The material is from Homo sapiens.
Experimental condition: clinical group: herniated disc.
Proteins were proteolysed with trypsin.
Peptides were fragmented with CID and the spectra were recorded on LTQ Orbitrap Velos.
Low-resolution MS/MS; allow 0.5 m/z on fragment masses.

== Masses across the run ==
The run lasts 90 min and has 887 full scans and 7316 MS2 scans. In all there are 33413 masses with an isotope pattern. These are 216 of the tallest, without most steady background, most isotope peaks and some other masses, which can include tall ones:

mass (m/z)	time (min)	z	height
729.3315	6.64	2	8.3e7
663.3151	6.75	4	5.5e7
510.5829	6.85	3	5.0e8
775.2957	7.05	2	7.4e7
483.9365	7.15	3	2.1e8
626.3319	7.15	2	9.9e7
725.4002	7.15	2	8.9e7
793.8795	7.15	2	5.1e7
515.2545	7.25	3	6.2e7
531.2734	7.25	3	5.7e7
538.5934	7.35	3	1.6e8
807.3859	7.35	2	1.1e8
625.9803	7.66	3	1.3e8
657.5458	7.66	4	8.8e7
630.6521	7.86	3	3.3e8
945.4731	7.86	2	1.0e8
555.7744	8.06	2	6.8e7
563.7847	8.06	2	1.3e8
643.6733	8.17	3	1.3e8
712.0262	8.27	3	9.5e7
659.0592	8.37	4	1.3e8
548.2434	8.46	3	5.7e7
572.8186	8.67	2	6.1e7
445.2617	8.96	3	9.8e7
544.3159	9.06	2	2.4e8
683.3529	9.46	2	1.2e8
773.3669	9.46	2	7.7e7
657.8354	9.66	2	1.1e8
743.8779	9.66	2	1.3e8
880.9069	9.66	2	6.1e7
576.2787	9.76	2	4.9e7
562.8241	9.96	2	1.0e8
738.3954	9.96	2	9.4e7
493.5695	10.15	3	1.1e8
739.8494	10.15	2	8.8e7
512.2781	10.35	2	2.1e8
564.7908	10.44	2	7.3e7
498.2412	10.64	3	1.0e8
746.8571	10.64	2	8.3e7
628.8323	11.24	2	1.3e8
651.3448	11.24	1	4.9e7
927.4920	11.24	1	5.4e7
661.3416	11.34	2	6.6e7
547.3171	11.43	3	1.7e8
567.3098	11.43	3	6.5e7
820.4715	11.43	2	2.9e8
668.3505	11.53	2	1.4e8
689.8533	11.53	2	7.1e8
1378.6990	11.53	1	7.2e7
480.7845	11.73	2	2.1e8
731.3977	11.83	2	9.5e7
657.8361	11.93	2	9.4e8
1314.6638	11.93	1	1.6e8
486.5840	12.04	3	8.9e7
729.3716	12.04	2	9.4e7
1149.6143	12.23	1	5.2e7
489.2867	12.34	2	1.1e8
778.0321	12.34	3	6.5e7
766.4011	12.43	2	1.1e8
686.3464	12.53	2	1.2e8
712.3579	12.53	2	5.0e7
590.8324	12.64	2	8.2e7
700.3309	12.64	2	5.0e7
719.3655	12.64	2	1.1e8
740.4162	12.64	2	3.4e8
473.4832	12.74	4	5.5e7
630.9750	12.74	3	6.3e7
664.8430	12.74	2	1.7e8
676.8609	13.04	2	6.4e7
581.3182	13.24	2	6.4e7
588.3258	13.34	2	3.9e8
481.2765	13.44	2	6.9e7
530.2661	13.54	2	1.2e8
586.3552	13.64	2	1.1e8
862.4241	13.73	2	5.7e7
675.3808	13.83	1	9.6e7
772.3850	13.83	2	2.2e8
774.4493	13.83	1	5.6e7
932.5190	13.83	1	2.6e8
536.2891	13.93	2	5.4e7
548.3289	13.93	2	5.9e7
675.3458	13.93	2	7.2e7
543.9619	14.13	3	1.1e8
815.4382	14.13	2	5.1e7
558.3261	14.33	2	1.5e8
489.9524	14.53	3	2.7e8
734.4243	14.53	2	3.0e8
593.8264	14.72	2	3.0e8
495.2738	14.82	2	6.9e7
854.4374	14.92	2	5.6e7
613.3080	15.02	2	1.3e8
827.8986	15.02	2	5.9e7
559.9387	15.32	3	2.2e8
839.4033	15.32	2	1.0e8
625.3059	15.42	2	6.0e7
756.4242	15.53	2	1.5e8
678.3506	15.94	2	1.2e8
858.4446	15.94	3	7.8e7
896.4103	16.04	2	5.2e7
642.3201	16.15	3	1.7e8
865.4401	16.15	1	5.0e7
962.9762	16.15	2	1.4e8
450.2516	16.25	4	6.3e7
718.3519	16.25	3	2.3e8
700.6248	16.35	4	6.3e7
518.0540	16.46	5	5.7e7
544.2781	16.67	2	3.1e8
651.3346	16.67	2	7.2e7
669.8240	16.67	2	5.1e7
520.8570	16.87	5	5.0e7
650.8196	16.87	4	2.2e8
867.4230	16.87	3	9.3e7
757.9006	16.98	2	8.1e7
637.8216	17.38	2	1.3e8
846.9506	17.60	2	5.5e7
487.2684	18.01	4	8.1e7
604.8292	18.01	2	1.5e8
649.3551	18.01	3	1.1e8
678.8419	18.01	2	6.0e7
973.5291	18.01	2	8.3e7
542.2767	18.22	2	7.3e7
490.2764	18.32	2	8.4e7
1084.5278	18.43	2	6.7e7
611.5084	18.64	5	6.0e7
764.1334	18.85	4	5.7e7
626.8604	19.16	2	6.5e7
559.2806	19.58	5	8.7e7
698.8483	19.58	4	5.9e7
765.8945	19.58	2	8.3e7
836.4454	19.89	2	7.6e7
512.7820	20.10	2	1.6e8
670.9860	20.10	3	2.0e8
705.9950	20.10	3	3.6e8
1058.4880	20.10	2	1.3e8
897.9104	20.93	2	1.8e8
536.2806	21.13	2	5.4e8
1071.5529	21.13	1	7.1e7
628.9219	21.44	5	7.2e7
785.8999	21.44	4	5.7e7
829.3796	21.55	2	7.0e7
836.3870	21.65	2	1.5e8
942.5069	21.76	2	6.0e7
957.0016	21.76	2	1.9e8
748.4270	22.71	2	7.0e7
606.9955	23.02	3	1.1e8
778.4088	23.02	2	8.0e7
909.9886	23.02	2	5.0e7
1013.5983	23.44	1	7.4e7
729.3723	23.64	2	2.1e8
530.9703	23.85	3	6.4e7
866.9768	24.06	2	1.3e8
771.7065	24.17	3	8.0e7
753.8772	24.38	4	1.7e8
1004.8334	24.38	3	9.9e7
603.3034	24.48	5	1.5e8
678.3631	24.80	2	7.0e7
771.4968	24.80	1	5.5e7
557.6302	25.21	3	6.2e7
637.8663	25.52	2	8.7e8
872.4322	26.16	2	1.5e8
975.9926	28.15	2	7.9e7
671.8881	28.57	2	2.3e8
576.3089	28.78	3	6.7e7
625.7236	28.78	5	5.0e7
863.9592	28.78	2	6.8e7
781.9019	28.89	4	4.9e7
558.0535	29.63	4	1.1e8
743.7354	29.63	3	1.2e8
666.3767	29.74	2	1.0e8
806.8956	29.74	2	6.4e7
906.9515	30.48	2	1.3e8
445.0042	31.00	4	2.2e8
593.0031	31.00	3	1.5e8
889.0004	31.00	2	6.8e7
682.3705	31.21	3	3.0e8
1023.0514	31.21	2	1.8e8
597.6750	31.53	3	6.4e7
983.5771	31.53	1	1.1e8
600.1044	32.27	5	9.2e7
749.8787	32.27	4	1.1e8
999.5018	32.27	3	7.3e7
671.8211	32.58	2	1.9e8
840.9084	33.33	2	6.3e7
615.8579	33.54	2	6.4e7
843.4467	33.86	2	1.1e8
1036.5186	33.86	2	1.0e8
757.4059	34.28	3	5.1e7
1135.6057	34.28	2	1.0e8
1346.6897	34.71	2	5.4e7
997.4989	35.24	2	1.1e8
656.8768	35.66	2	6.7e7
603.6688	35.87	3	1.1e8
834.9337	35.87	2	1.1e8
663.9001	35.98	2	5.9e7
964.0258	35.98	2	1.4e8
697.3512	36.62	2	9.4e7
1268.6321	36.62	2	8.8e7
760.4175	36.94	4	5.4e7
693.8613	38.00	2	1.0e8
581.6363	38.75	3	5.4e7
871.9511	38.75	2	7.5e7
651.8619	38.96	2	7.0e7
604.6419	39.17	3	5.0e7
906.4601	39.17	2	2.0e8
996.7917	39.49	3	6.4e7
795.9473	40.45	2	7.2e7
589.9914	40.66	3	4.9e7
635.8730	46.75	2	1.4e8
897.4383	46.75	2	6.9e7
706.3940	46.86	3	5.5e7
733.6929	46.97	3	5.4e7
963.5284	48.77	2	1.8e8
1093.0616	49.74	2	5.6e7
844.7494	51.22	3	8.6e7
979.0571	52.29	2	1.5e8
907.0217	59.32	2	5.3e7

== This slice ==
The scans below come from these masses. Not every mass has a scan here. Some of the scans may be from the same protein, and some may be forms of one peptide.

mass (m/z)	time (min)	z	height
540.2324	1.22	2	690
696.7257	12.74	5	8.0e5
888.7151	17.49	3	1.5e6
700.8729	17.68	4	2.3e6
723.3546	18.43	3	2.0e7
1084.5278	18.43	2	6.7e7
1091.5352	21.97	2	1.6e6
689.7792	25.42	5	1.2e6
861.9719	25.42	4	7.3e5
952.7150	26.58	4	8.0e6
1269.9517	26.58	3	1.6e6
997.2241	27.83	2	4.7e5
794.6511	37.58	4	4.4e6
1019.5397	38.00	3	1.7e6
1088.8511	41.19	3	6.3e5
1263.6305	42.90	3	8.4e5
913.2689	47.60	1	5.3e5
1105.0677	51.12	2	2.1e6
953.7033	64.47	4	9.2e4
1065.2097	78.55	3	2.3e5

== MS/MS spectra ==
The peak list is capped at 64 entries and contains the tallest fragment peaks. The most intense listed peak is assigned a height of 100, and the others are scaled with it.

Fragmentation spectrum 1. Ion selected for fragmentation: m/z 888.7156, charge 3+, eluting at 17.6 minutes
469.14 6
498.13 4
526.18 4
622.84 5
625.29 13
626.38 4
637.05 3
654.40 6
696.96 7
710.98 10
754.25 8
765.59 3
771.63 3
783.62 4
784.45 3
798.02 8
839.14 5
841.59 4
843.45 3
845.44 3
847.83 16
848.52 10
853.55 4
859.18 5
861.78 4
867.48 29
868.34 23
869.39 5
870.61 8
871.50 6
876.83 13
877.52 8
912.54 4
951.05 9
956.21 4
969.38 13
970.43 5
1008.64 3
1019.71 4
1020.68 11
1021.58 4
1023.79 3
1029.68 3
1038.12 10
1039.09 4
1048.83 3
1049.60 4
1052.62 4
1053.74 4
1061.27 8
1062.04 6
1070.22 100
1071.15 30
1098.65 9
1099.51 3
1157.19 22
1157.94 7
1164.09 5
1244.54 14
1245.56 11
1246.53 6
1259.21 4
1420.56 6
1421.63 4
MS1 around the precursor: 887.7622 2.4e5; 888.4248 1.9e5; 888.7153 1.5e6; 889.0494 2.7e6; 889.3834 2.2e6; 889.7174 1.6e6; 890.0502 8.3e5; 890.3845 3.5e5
Match: not identified

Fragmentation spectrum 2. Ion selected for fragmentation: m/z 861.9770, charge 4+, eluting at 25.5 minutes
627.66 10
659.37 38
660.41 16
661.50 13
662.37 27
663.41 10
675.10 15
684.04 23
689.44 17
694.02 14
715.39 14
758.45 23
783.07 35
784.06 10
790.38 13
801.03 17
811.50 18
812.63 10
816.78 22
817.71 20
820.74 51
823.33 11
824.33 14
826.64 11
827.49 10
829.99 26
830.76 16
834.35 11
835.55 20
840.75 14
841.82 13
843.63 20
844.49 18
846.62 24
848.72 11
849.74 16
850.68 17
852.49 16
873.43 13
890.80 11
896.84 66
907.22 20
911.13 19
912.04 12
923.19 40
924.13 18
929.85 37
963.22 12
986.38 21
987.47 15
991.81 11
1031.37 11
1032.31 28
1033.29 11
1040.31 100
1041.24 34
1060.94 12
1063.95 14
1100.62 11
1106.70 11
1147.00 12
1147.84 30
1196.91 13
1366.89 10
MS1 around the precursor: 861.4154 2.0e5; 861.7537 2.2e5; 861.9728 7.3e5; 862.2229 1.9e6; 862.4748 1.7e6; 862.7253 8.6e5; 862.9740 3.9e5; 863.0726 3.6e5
Match: KKTDELPQLVTLPHPN[Deamidated]LHGPEILDVPSTVQK, 0.90
From: Fibronectin (FN1, P02751)
Fragment matches:
y19 2+: 1040.31
b24 3+: 896.84
b22 3+: 820.74
y17 2+: 923.19
y6: 659.37
b25 3+: 929.85
b21 3+: 783.07
b18 2+: 1032.31
b12 2+: 684.04
y7: 758.45
y9: 986.38
b16 2+: 907.22
b14 2+: 801.03
y6 isotope: 660.41
b15 2+: 849.74
y9 isotope: 987.47
b6: 715.39
y8: 873.43
y22 2+: 1196.91
y18 2+ or y27 3+: 991.81
b12: 1366.89

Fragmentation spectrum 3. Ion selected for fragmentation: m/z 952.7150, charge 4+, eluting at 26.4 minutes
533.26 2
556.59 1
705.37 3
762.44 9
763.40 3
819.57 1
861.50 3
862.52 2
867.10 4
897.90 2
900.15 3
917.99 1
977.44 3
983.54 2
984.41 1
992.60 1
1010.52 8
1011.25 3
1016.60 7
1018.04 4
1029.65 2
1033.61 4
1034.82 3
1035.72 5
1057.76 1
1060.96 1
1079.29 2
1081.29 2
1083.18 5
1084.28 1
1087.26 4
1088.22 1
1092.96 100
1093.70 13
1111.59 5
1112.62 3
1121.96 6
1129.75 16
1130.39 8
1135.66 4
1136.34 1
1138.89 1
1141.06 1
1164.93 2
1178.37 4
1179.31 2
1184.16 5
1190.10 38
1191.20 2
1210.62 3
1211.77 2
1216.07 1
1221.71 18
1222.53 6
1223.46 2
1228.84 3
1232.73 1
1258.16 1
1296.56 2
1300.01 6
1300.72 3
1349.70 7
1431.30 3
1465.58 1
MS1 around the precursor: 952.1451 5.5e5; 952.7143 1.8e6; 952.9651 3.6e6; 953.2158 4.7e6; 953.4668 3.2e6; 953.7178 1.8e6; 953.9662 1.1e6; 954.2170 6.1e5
Match: no peptide assigned

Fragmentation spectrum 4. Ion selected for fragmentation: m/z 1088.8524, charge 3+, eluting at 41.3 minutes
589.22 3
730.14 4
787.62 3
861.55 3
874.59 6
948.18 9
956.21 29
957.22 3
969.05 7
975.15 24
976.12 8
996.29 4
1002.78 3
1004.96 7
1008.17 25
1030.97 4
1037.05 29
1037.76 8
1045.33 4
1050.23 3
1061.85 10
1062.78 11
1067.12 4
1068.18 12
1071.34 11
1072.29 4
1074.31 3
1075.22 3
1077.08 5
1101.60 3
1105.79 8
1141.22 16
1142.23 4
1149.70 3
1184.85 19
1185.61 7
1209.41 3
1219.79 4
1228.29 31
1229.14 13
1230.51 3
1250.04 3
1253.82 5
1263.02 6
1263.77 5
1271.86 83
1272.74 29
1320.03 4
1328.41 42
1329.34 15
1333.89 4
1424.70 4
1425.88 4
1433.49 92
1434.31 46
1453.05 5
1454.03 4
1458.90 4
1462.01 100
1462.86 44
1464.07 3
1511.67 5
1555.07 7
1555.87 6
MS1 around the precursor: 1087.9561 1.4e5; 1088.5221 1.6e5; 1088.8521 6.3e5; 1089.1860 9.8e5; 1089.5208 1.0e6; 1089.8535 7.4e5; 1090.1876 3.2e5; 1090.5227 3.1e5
Match: no peptide assigned

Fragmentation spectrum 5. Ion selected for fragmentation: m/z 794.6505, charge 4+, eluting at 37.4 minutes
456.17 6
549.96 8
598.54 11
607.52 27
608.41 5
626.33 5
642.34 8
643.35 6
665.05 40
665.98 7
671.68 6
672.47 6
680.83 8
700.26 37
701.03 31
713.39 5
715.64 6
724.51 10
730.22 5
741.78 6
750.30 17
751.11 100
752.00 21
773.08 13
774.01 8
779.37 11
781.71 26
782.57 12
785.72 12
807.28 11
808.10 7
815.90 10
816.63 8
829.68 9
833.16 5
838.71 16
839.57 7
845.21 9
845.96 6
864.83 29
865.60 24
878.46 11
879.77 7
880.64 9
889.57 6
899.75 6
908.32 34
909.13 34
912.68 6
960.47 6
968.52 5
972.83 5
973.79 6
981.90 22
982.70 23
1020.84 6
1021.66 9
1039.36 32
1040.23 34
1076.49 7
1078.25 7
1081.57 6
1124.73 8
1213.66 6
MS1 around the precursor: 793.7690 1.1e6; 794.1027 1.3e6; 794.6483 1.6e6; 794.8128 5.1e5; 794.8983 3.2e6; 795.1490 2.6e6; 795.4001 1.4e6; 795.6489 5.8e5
Match: QKTGLDSPTGIDFSDITAN[Deamidated]SFTVHWIAPR, 0.90
From: Fibronectin (FN1, P02751)
Fragment matches:
y13 2+: 751.11
y11 2+: 665.05
y12 2+: 700.26
y16 2+: 908.32
y18 2+: 1039.36
y15 2+: 864.83
b12 2+ or y10 2+: 607.52
b15 2+: 781.71
y17 2+ or b19 2+: 981.90
y20 3+: 750.30
b16 2+: 838.71
b15-H2O 2+: 773.08
y14 2+: 807.28
y7: 878.46
y6: 779.37
b14 2+: 724.51
b16-H2O 2+: 829.68
y23 3+: 845.21
b13 2+: 680.83
y5: 642.34
y20 2+: 1124.73
b11 2+: 549.96
y4: 456.17
b11-NH3: 1081.57
b6-NH3: 626.33
b7-NH3: 713.39

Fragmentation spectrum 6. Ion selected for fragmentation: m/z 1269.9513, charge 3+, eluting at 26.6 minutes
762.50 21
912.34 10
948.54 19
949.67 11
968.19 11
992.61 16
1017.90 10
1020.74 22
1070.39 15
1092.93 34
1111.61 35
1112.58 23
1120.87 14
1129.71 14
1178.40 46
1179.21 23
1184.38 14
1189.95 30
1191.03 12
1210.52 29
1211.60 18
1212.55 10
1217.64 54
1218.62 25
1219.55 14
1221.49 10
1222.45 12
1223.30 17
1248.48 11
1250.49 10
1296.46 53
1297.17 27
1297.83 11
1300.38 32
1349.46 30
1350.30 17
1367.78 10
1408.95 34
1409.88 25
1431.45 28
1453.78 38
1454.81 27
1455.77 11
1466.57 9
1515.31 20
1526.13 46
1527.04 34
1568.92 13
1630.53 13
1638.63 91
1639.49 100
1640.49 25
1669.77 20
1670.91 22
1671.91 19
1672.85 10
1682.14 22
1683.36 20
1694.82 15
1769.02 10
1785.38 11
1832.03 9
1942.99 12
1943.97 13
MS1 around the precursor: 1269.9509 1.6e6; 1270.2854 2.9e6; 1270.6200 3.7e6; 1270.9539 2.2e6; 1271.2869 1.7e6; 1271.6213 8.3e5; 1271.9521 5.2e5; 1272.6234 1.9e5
Match: AAVYQPQPHPQPPPYGHC[Propionamide]VTDSGVVYSVGMQWLK, 0.85; or none of these, 0.15
From: Fibronectin (FN1, P02751)
Fragment matches:
y29 2+: 1638.63
b11: 1217.64
y23 2+: 1296.46
b21 2+: 1178.40
y27 2+: 1526.13
y13: 1453.78
y9: 1111.61
y25 2+: 1408.95
y29 3+: 1092.93
b25 2+: 1349.46
y31 3+: 1189.95
y10: 1210.52
y13 isotope: 1454.81
b11 isotope: 1218.62
y9 isotope: 1112.58
b18 2+: 1020.74
y15 isotope: 1670.91
b31 2+: 1682.14
y6: 762.50
y15: 1669.77
y8: 948.54
y10 isotope: 1211.60
b9: 992.61
b19 2+: 1070.39
b20 2+: 1120.87
y17 isotope: 1943.97
y14: 1568.92
y17: 1942.99
y8 isotope: 949.67
y27 3+: 1017.90
b23 2+: 1250.49
y16: 1769.02
b22 2+ or b33 3+: 1221.49

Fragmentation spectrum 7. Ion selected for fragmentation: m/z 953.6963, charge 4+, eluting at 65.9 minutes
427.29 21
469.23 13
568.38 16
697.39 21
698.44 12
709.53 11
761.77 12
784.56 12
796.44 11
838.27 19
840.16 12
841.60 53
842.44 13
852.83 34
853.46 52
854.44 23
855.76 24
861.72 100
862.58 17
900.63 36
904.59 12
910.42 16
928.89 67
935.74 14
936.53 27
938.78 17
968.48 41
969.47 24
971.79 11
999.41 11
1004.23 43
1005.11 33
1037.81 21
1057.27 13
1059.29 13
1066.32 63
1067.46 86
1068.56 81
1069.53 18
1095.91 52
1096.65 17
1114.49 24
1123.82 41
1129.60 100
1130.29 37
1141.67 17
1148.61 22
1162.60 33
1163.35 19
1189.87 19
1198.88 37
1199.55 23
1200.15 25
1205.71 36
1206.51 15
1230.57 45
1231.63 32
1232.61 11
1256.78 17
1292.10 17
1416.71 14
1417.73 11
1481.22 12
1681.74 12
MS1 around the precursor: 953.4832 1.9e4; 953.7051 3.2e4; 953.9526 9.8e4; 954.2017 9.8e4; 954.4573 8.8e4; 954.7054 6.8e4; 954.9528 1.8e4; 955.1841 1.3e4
Match: no peptide assigned

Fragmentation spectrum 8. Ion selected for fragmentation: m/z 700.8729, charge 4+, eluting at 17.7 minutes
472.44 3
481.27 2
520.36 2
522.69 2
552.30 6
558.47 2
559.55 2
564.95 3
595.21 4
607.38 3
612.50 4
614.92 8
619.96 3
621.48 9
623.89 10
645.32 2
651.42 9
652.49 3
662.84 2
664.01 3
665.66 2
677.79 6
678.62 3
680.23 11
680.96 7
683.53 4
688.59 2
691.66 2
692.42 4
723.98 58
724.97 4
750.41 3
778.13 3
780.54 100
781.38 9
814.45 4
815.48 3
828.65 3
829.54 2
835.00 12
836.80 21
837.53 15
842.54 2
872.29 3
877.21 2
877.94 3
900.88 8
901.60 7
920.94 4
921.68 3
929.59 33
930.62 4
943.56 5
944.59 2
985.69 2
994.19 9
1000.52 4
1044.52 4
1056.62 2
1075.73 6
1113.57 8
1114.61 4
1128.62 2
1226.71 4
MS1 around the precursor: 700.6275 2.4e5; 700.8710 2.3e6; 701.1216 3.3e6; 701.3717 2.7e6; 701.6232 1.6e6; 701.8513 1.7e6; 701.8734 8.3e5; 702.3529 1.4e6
Match: GLKPGVVYEGQLISIQ[Deamidated]QYGHQEVTR, 0.60; or GLKPGVVYEGQLISIQQ[Deamidated]YGHQEVTR, 0.15; or GLKPGVVYEGQLISIQQYGHQ[Deamidated]EVTR, 0.15
From: Fibronectin (FN1, P02751)
Fragment matches, assuming the first:
y13 2+: 780.54
y12 2+: 723.98
y16 2+: 929.59
y22 3+: 835.00
y11 2+: 680.23
y10 2+: 623.89
b12 2+: 621.48
b7: 651.42
y17 2+: 994.19
b6: 552.30
b9: 943.56
b10: 1000.52
b8: 814.45
b7 isotope: 652.49
b11: 1128.62
b9 isotope: 944.59

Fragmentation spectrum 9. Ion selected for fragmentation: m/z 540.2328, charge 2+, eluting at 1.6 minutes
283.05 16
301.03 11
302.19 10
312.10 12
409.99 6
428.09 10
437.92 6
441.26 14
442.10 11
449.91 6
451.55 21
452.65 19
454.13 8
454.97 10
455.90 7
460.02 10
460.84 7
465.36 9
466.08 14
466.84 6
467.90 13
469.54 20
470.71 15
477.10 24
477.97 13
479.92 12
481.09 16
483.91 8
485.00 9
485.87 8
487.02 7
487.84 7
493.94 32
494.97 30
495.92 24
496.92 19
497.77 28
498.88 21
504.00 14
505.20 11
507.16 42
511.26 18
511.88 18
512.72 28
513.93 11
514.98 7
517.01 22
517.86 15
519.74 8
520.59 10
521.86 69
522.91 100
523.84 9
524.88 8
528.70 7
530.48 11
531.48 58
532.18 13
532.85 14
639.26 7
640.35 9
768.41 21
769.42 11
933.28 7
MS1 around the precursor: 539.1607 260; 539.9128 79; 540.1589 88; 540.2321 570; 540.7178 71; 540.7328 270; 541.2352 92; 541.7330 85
Match: C[Propionamide]HEGGQSYK, 0.45; or none of these, 0.55
From: Fibronectin (FN1, P02751), if the peptide is right
Fragment matches:
precursor-H2O 2+: 531.48
y7: 768.41
b3: 441.26
b2: 312.10
y7 isotope: 769.42
b8: 933.28
y6: 639.26

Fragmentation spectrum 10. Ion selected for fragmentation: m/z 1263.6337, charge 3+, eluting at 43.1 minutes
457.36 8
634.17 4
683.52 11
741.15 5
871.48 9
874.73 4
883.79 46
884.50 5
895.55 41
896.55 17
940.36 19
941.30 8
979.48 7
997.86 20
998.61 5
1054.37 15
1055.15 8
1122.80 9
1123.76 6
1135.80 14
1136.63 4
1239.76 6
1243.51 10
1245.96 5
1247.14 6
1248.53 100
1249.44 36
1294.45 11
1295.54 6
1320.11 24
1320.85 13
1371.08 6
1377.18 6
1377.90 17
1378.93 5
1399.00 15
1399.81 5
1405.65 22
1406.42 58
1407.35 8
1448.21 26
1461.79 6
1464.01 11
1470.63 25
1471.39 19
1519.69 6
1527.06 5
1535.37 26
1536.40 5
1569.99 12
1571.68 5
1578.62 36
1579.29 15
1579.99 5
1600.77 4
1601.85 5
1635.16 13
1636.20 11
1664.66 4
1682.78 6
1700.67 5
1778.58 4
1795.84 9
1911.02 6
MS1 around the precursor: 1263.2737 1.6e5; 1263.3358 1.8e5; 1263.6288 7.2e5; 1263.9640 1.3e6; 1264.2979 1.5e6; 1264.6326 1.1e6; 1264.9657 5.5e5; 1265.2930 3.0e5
Match: VEYELSEEGDE[Methyl]PQYLDLPSTATSVNIPDLLPGRK, 0.80; or VEYELSEEGD[Methyl]EPQYLDLPSTATSVNIPDLLPGRK, 0.10
From: Fibronectin (FN1, P02751)
Fragment matches, assuming the first:
y23 2+: 1248.53
y17 2+: 883.79
y8: 895.55
y29 2+: 1578.62
y27 2+: 1470.63
y24 2+: 1320.11
y26 2+: 1405.65
y19 2+: 997.86
y18 2+: 940.36
y8 isotope: 896.55
y20 2+: 1054.37
y21 2+: 1135.80
y30 2+: 1635.16
b11: 1294.45
y6: 683.52
y10: 1122.80
b15: 1795.84
y4: 457.36
b8: 979.48
b14: 1682.78
b16: 1911.02
y10 isotope: 1123.76
b11 isotope: 1295.54
y25 2+: 1377.18
b13: 1519.69
y14 2+: 741.15
b5: 634.17
b14-H2O: 1664.66

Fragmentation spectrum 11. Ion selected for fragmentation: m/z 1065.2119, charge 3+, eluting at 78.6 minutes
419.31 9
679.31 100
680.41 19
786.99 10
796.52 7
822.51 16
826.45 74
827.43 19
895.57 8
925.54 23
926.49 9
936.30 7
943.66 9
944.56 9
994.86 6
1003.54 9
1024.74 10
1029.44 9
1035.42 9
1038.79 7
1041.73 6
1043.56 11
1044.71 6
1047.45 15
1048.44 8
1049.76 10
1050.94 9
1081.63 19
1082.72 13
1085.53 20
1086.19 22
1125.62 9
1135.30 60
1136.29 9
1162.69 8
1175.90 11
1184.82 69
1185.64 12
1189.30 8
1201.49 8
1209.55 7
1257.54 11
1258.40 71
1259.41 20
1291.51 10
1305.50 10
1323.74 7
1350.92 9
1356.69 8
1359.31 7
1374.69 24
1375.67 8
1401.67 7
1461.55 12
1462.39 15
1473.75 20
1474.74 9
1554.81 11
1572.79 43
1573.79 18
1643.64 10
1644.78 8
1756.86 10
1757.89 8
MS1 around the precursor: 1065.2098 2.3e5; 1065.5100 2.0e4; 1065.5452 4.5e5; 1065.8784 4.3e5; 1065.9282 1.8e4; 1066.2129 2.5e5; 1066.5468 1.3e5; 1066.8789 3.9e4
Match: C[Carbamidomethyl]EVIE[Methyl]GLEDDTVVVALDLQGVVFPYFPR, 0.10; or C[Carbamidomethyl]EVIEGLE[Methyl]DDTVVVALDLQGVVFPYFPR, 0.10; or C[Carbamidomethyl]E[Methyl]VIEGLEDDTVVVALDLQGVVFPYFPR, 0.10; or none of these, 0.70
From: Hyaluronan and proteoglycan link protein 1 (HAPLN1, P10915), if the peptide is right
Fragment matches, assuming the first:
y5: 679.31
y6: 826.45
b23 2+: 1258.40
b22 2+: 1184.82
b21 2+: 1135.30
b14: 1572.79
b12: 1374.69
y7: 925.54
b13: 1473.75
b20 2+: 1085.53
y6 isotope: 827.43
y5 isotope: 680.41
y9: 1081.63
b14 isotope: 1573.79
b15 2+: 822.51
y9 isotope: 1082.72
b11-H2O: 1257.54
b14-H2O: 1554.81
b22-H2O 2+: 1175.90
b16: 1756.86
y8: 1024.74
b14 2+: 786.99
y3: 419.31
y20 2+: 1125.62
b13 isotope: 1474.74
b12-H2O: 1356.69
b12 isotope: 1375.67
b16 isotope: 1757.89
y10: 1209.55
b17 2+: 936.30

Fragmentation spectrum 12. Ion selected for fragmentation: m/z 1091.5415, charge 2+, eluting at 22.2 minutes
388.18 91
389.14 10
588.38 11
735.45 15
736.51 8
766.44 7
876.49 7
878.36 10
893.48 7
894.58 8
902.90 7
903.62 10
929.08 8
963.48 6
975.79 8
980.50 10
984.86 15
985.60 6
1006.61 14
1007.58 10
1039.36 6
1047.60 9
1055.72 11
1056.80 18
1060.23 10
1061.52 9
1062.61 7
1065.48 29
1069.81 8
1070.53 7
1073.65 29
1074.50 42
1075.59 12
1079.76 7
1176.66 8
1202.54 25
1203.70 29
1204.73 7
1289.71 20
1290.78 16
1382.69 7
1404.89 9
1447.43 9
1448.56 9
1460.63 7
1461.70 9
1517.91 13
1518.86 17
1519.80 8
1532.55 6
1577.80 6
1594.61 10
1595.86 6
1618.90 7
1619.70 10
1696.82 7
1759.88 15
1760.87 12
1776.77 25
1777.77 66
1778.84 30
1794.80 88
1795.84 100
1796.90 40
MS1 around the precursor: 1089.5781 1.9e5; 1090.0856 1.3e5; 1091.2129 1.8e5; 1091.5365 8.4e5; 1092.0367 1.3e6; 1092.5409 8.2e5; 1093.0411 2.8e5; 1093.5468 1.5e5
Match: ITYGETGGNSPVQE[Methyl]FTVPGSK, 0.90
From: Fibronectin (FN1, P02751)
Fragment matches:
b17 isotope: 1795.84
y4: 388.18
b17: 1794.80
b17-NH3: 1777.77
b17-NH3 isotope: 1778.84
y11: 1202.54
b17-H2O: 1776.77
y12: 1289.71
y12 isotope: 1290.78
y7: 735.45
y19 2+: 984.86
y9: 1006.61
y15: 1517.91
y6: 588.38
b15: 1594.61
b10: 980.50
y8: 878.36
y4 isotope: 389.14
y9 isotope: 1007.58
y7 isotope: 736.51
b12: 1176.66
y14: 1460.63
y16: 1618.90
b9: 893.48
y18 2+: 902.90
b9-NH3: 876.49
b10-NH3: 963.48
b15-NH3: 1577.80

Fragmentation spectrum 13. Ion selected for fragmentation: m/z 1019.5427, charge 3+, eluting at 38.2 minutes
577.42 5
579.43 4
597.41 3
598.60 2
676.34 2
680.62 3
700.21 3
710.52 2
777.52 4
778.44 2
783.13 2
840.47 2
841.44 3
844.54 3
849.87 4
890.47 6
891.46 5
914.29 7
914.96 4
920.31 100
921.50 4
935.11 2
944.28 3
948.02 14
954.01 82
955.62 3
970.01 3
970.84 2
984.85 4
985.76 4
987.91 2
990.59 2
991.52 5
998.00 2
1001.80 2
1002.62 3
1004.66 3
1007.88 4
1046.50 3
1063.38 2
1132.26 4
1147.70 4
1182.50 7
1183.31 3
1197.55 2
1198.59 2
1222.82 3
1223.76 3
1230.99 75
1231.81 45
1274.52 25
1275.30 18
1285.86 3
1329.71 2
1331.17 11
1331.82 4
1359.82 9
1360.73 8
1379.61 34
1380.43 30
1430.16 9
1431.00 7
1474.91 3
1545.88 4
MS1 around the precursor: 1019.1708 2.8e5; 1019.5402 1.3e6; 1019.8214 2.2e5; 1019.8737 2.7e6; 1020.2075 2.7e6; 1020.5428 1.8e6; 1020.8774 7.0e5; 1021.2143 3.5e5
Match: VVTPLSPPTNLHLE[Methyl]ANPDTGVLTVSWER, 0.75; or none of these, 0.25
From: Fibronectin (FN1, P02751), if the peptide is right
Fragment matches:
y22 2+: 1230.99
y25 2+: 1379.61
y23 2+: 1274.52
y24 2+: 1331.17
y12: 1359.82
y26 2+: 1430.16
y12 isotope: 1360.73
y4: 577.42
y6: 777.52
y10: 1147.70
b6-H2O: 579.43
y15 2+: 844.54
b6: 597.41
b18 2+: 955.62
y6 isotope: 778.44

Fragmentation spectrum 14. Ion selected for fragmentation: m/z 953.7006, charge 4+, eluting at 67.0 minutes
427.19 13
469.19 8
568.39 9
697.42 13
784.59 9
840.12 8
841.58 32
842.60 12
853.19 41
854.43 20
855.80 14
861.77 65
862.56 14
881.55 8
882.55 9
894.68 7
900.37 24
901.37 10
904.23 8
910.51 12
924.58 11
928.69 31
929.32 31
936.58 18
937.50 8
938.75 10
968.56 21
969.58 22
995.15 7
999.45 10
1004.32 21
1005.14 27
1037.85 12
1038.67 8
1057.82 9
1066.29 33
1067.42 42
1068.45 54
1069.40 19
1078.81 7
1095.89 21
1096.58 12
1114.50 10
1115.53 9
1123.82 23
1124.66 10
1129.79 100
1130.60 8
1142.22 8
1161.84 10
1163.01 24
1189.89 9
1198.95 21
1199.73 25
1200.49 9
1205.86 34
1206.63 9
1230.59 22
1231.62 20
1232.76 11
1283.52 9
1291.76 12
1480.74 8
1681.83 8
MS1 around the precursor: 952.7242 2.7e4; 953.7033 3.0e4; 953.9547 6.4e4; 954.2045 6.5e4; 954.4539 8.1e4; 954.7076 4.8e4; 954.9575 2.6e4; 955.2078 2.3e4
Match: TPEVTC[Propionamide]VVVDVSHEDPEVQFNWYVDGVEVHNAK, 0.80; or none of these, 0.20
From: Immunoglobulin heavy constant gamma 2 (IGHG2, P01859), if the peptide is right
Fragment matches:
b19 2+: 1068.45
y10: 1067.42
y8: 853.19
y18 2+: 1066.29
b15 2+: 841.58
b8: 900.37
y11: 1230.59
y9: 968.56
b21 2+ or b31 3+: 1198.95
y11 isotope: 1231.62
b4: 427.19
y6: 697.42
b22 2+: 1291.76
b10-H2O: 1096.58
b8 isotope: 901.37
b10: 1114.50
y24 3+: 938.75
b9: 999.45
y5: 568.39
b10 isotope: 1115.53
y4: 469.19
b15: 1681.83
b18-H2O 2+: 995.15

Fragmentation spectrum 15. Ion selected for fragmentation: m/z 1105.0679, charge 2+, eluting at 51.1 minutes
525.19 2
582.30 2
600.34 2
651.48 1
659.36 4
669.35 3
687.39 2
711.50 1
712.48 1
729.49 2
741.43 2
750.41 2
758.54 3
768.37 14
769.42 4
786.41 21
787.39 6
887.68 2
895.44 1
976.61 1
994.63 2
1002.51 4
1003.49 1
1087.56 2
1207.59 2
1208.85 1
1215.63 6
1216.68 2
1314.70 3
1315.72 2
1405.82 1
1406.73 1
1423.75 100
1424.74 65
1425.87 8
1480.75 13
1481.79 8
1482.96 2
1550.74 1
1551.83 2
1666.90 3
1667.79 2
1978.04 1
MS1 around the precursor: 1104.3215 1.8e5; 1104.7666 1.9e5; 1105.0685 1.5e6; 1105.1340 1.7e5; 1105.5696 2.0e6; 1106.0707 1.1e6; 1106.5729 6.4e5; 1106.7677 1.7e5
Match: TDVNENLIFFEETRPRTK, 0.90
From: FERM and PDZ domain-containing protein 3 (FRMPD3, Q5JV73)
Fragment matches:
y11: 1423.75
y11 isotope: 1424.74
b7: 786.41
b7-H2O: 768.37
b7 isotope: 787.39
y6: 758.54

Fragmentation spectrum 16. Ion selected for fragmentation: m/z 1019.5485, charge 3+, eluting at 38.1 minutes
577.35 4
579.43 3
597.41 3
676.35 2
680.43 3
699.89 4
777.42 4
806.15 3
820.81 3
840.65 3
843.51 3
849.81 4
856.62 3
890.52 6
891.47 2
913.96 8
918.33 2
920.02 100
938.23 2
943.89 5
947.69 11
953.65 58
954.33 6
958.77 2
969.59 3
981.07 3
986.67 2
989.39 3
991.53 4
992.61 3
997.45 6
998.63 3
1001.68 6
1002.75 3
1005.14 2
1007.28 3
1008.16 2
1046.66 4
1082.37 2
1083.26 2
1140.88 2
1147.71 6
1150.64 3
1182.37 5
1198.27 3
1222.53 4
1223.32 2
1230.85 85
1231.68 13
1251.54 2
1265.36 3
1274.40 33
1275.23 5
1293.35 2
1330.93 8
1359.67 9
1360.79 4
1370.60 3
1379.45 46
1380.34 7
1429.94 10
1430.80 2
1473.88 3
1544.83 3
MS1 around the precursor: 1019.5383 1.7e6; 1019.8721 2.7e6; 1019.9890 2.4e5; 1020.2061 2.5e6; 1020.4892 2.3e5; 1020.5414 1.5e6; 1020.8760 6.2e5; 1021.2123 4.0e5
Match: VVTPLSPPTNLHLE[Methyl]ANPDTGVLTVSWER, 0.85; or none of these, 0.15
From: Fibronectin (FN1, P02751)
Fragment matches:
y25 3+: 920.02
y22 2+: 1230.85
y26 3+: 953.65
y25 2+: 1379.45
y23 2+: 1274.40
y26 2+: 1429.94
y12: 1359.67
y25-H2O 3+: 913.96
y24 2+: 1330.93
y7: 890.52
y10: 1147.71
y4: 577.35
y12 isotope: 1360.79
y9: 1046.66
y6: 777.42
b6-H2O: 579.43
y17 2+: 969.59
b6: 597.41
y13: 1473.88
y14: 1544.83
y19 2+: 1083.26
b22 2+: 1140.88
y7 isotope: 891.47

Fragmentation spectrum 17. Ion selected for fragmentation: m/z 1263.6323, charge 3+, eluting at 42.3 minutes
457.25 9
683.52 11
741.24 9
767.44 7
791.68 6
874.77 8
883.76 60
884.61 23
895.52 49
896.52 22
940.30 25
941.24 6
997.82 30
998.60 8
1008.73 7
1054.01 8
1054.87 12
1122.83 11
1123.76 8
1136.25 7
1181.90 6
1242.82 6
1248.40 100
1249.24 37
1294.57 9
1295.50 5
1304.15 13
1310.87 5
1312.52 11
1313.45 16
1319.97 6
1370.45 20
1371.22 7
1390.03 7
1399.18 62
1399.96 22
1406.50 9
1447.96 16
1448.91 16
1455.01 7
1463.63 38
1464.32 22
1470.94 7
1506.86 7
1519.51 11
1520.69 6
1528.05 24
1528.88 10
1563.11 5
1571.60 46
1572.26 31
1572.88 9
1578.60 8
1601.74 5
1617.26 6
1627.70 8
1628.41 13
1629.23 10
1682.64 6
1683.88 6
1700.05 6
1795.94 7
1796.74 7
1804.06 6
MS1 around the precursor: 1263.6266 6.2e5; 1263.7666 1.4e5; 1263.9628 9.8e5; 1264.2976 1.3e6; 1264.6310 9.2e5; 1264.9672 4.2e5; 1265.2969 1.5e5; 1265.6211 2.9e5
Match: VE[Methyl]YELSEEGDEPQYLDLPSTATSVNIPDLLPGRK, 0.40; or VEYE[Methyl]LSEEGDEPQYLDLPSTATSVNIPDLLPGRK, 0.40; or none of these, 0.20
From: Fibronectin (FN1, P02751)
Fragment matches, assuming the first:
y23 2+: 1248.40
y26 2+: 1399.18
y17 2+: 883.76
y8: 895.52
y29 2+: 1571.60
y27 2+: 1463.63
y19 2+: 997.82
y18 2+: 940.30
y28 2+: 1528.05
y8 isotope: 896.52
y25 2+: 1370.45
b26 2+: 1447.96
y24-NH3 2+ or y24-H2O 2+: 1304.15
y10 or y31-H2O 3+: 1122.83
b13: 1519.51
y24 2+: 1312.52
y6: 683.52
y4: 457.25
y14 2+: 741.24
b11: 1294.57
y30 2+: 1627.70
y20 2+: 1054.01
y9: 1008.73
b15 isotope: 1796.74
b15: 1795.94
b13 isotope: 1520.69
b14: 1682.64
y15 2+: 791.68
b11 isotope: 1295.50

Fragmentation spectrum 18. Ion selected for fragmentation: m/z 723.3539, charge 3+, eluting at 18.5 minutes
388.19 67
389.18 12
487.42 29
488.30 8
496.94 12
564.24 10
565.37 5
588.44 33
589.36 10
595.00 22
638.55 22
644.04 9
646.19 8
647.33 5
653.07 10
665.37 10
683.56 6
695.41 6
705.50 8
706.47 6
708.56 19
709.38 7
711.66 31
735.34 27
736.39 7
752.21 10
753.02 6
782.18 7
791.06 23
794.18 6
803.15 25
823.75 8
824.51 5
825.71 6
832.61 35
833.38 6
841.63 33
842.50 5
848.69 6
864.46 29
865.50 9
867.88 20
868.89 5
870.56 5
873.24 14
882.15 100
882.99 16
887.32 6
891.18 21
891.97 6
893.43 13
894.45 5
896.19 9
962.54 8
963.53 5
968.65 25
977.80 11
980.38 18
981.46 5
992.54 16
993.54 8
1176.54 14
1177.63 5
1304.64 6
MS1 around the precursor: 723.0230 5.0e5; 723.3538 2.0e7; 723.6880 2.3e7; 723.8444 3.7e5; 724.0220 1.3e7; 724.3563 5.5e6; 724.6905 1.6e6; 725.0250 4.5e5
Relative to scan 12, this peptide measures about 14.03 Da lighter. Recurring here: scan 12's b9, b10, b12, y4, y6 and y7. Shifted by that mass, divided by the ion's charge: that scan's y8 to 864.46, y9 to 992.54, y18 2+ to 896.19, y19 2+ to 977.80.
Match: ITYGETGGNSPVQEFTVPGSK, 0.99
From: Fibronectin (FN1, P02751)
Fragment matches:
b17-H2O 2+: 882.15
y4: 388.19
b16-H2O 2+: 832.61
b16 2+: 841.63
y6: 588.44
y8: 864.46
y5: 487.42
y7: 735.34
y16 2+: 803.15
b15 2+: 791.06
y12 2+: 638.55
y11 2+: 595.00
b17 2+: 891.18
y17 2+: 867.88
b14-H2O 2+: 708.56
b10: 980.38
y9: 992.54
b12: 1176.54
b9: 893.43
y4 isotope: 389.18
y9 2+: 496.94
y19 2+: 977.80
b5: 564.24
y6 isotope: 589.36
y15 2+: 752.21
b6: 665.37
b13 2+: 653.07
y18 2+: 896.19
b13-H2O 2+: 644.04
y8 isotope: 865.50
y9 isotope: 993.54
y5 isotope: 488.30
y7 isotope: 736.39
y13 2+: 695.41
b13: 1304.64
b9 isotope: 894.45
b12 isotope: 1177.63
b10 isotope: 981.46

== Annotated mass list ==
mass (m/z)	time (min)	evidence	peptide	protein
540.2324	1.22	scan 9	C[Propionamide]HEGGQSYK (only a guess)	FN1, if the peptide is right
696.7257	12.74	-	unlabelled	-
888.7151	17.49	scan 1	unlabelled	-
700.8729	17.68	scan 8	GLKPGVVYEGQLISIQ[Deamidated]QYGHQEVTR (site uncertain)	FN1
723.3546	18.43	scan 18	ITYGETGGNSPVQEFTVPGSK	FN1
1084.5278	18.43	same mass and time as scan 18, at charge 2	ITYGETGGNSPVQEFTVPGSK	FN1
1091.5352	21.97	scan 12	ITYGETGGNSPVQE[Methyl]FTVPGSK	FN1
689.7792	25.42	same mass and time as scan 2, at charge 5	KKTDELPQLVTLPHPN[Deamidated]LHGPEILDVPSTVQK	FN1
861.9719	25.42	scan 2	KKTDELPQLVTLPHPN[Deamidated]LHGPEILDVPSTVQK	FN1
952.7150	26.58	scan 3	unlabelled	-
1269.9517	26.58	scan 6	AAVYQPQPHPQPPPYGHC[Propionamide]VTDSGVVYSVGMQWLK	FN1
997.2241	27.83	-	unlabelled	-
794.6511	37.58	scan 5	QKTGLDSPTGIDFSDITAN[Deamidated]SFTVHWIAPR	FN1
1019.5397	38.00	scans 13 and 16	VVTPLSPPTNLHLE[Methyl]ANPDTGVLTVSWER	FN1
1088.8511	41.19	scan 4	unlabelled	-
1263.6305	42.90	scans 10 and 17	VEYELSEEGDE[Methyl]PQYLDLPSTATSVNIPDLLPGRK (site uncertain)	FN1
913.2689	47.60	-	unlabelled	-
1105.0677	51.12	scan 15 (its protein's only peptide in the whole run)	TDVNENLIFFEETRPRTK	FRMPD3 (rests on one peptide)
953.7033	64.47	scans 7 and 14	TPEVTC[Propionamide]VVVDVSHEDPEVQFNWYVDGVEVHNAK (uncertain)	IGHG2, if the peptide is right
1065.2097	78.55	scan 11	C[Carbamidomethyl]EVIE[Methyl]GLEDDTVVVALDLQGVVFPYFPR (only a guess)	HAPLN1, if the peptide is right

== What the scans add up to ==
- Scans 2, 5, 6, 8, 10, 12, 16, 17 and 18: 7 peptides of Fibronectin (FN1, P02751). These scans cover residues 291-324, 670-694, 752-785, 1170-1197, 1445-1473, 1571-1591 and 2080-2110 of its 2477 residues. Scans 9 and 13 may belong here too.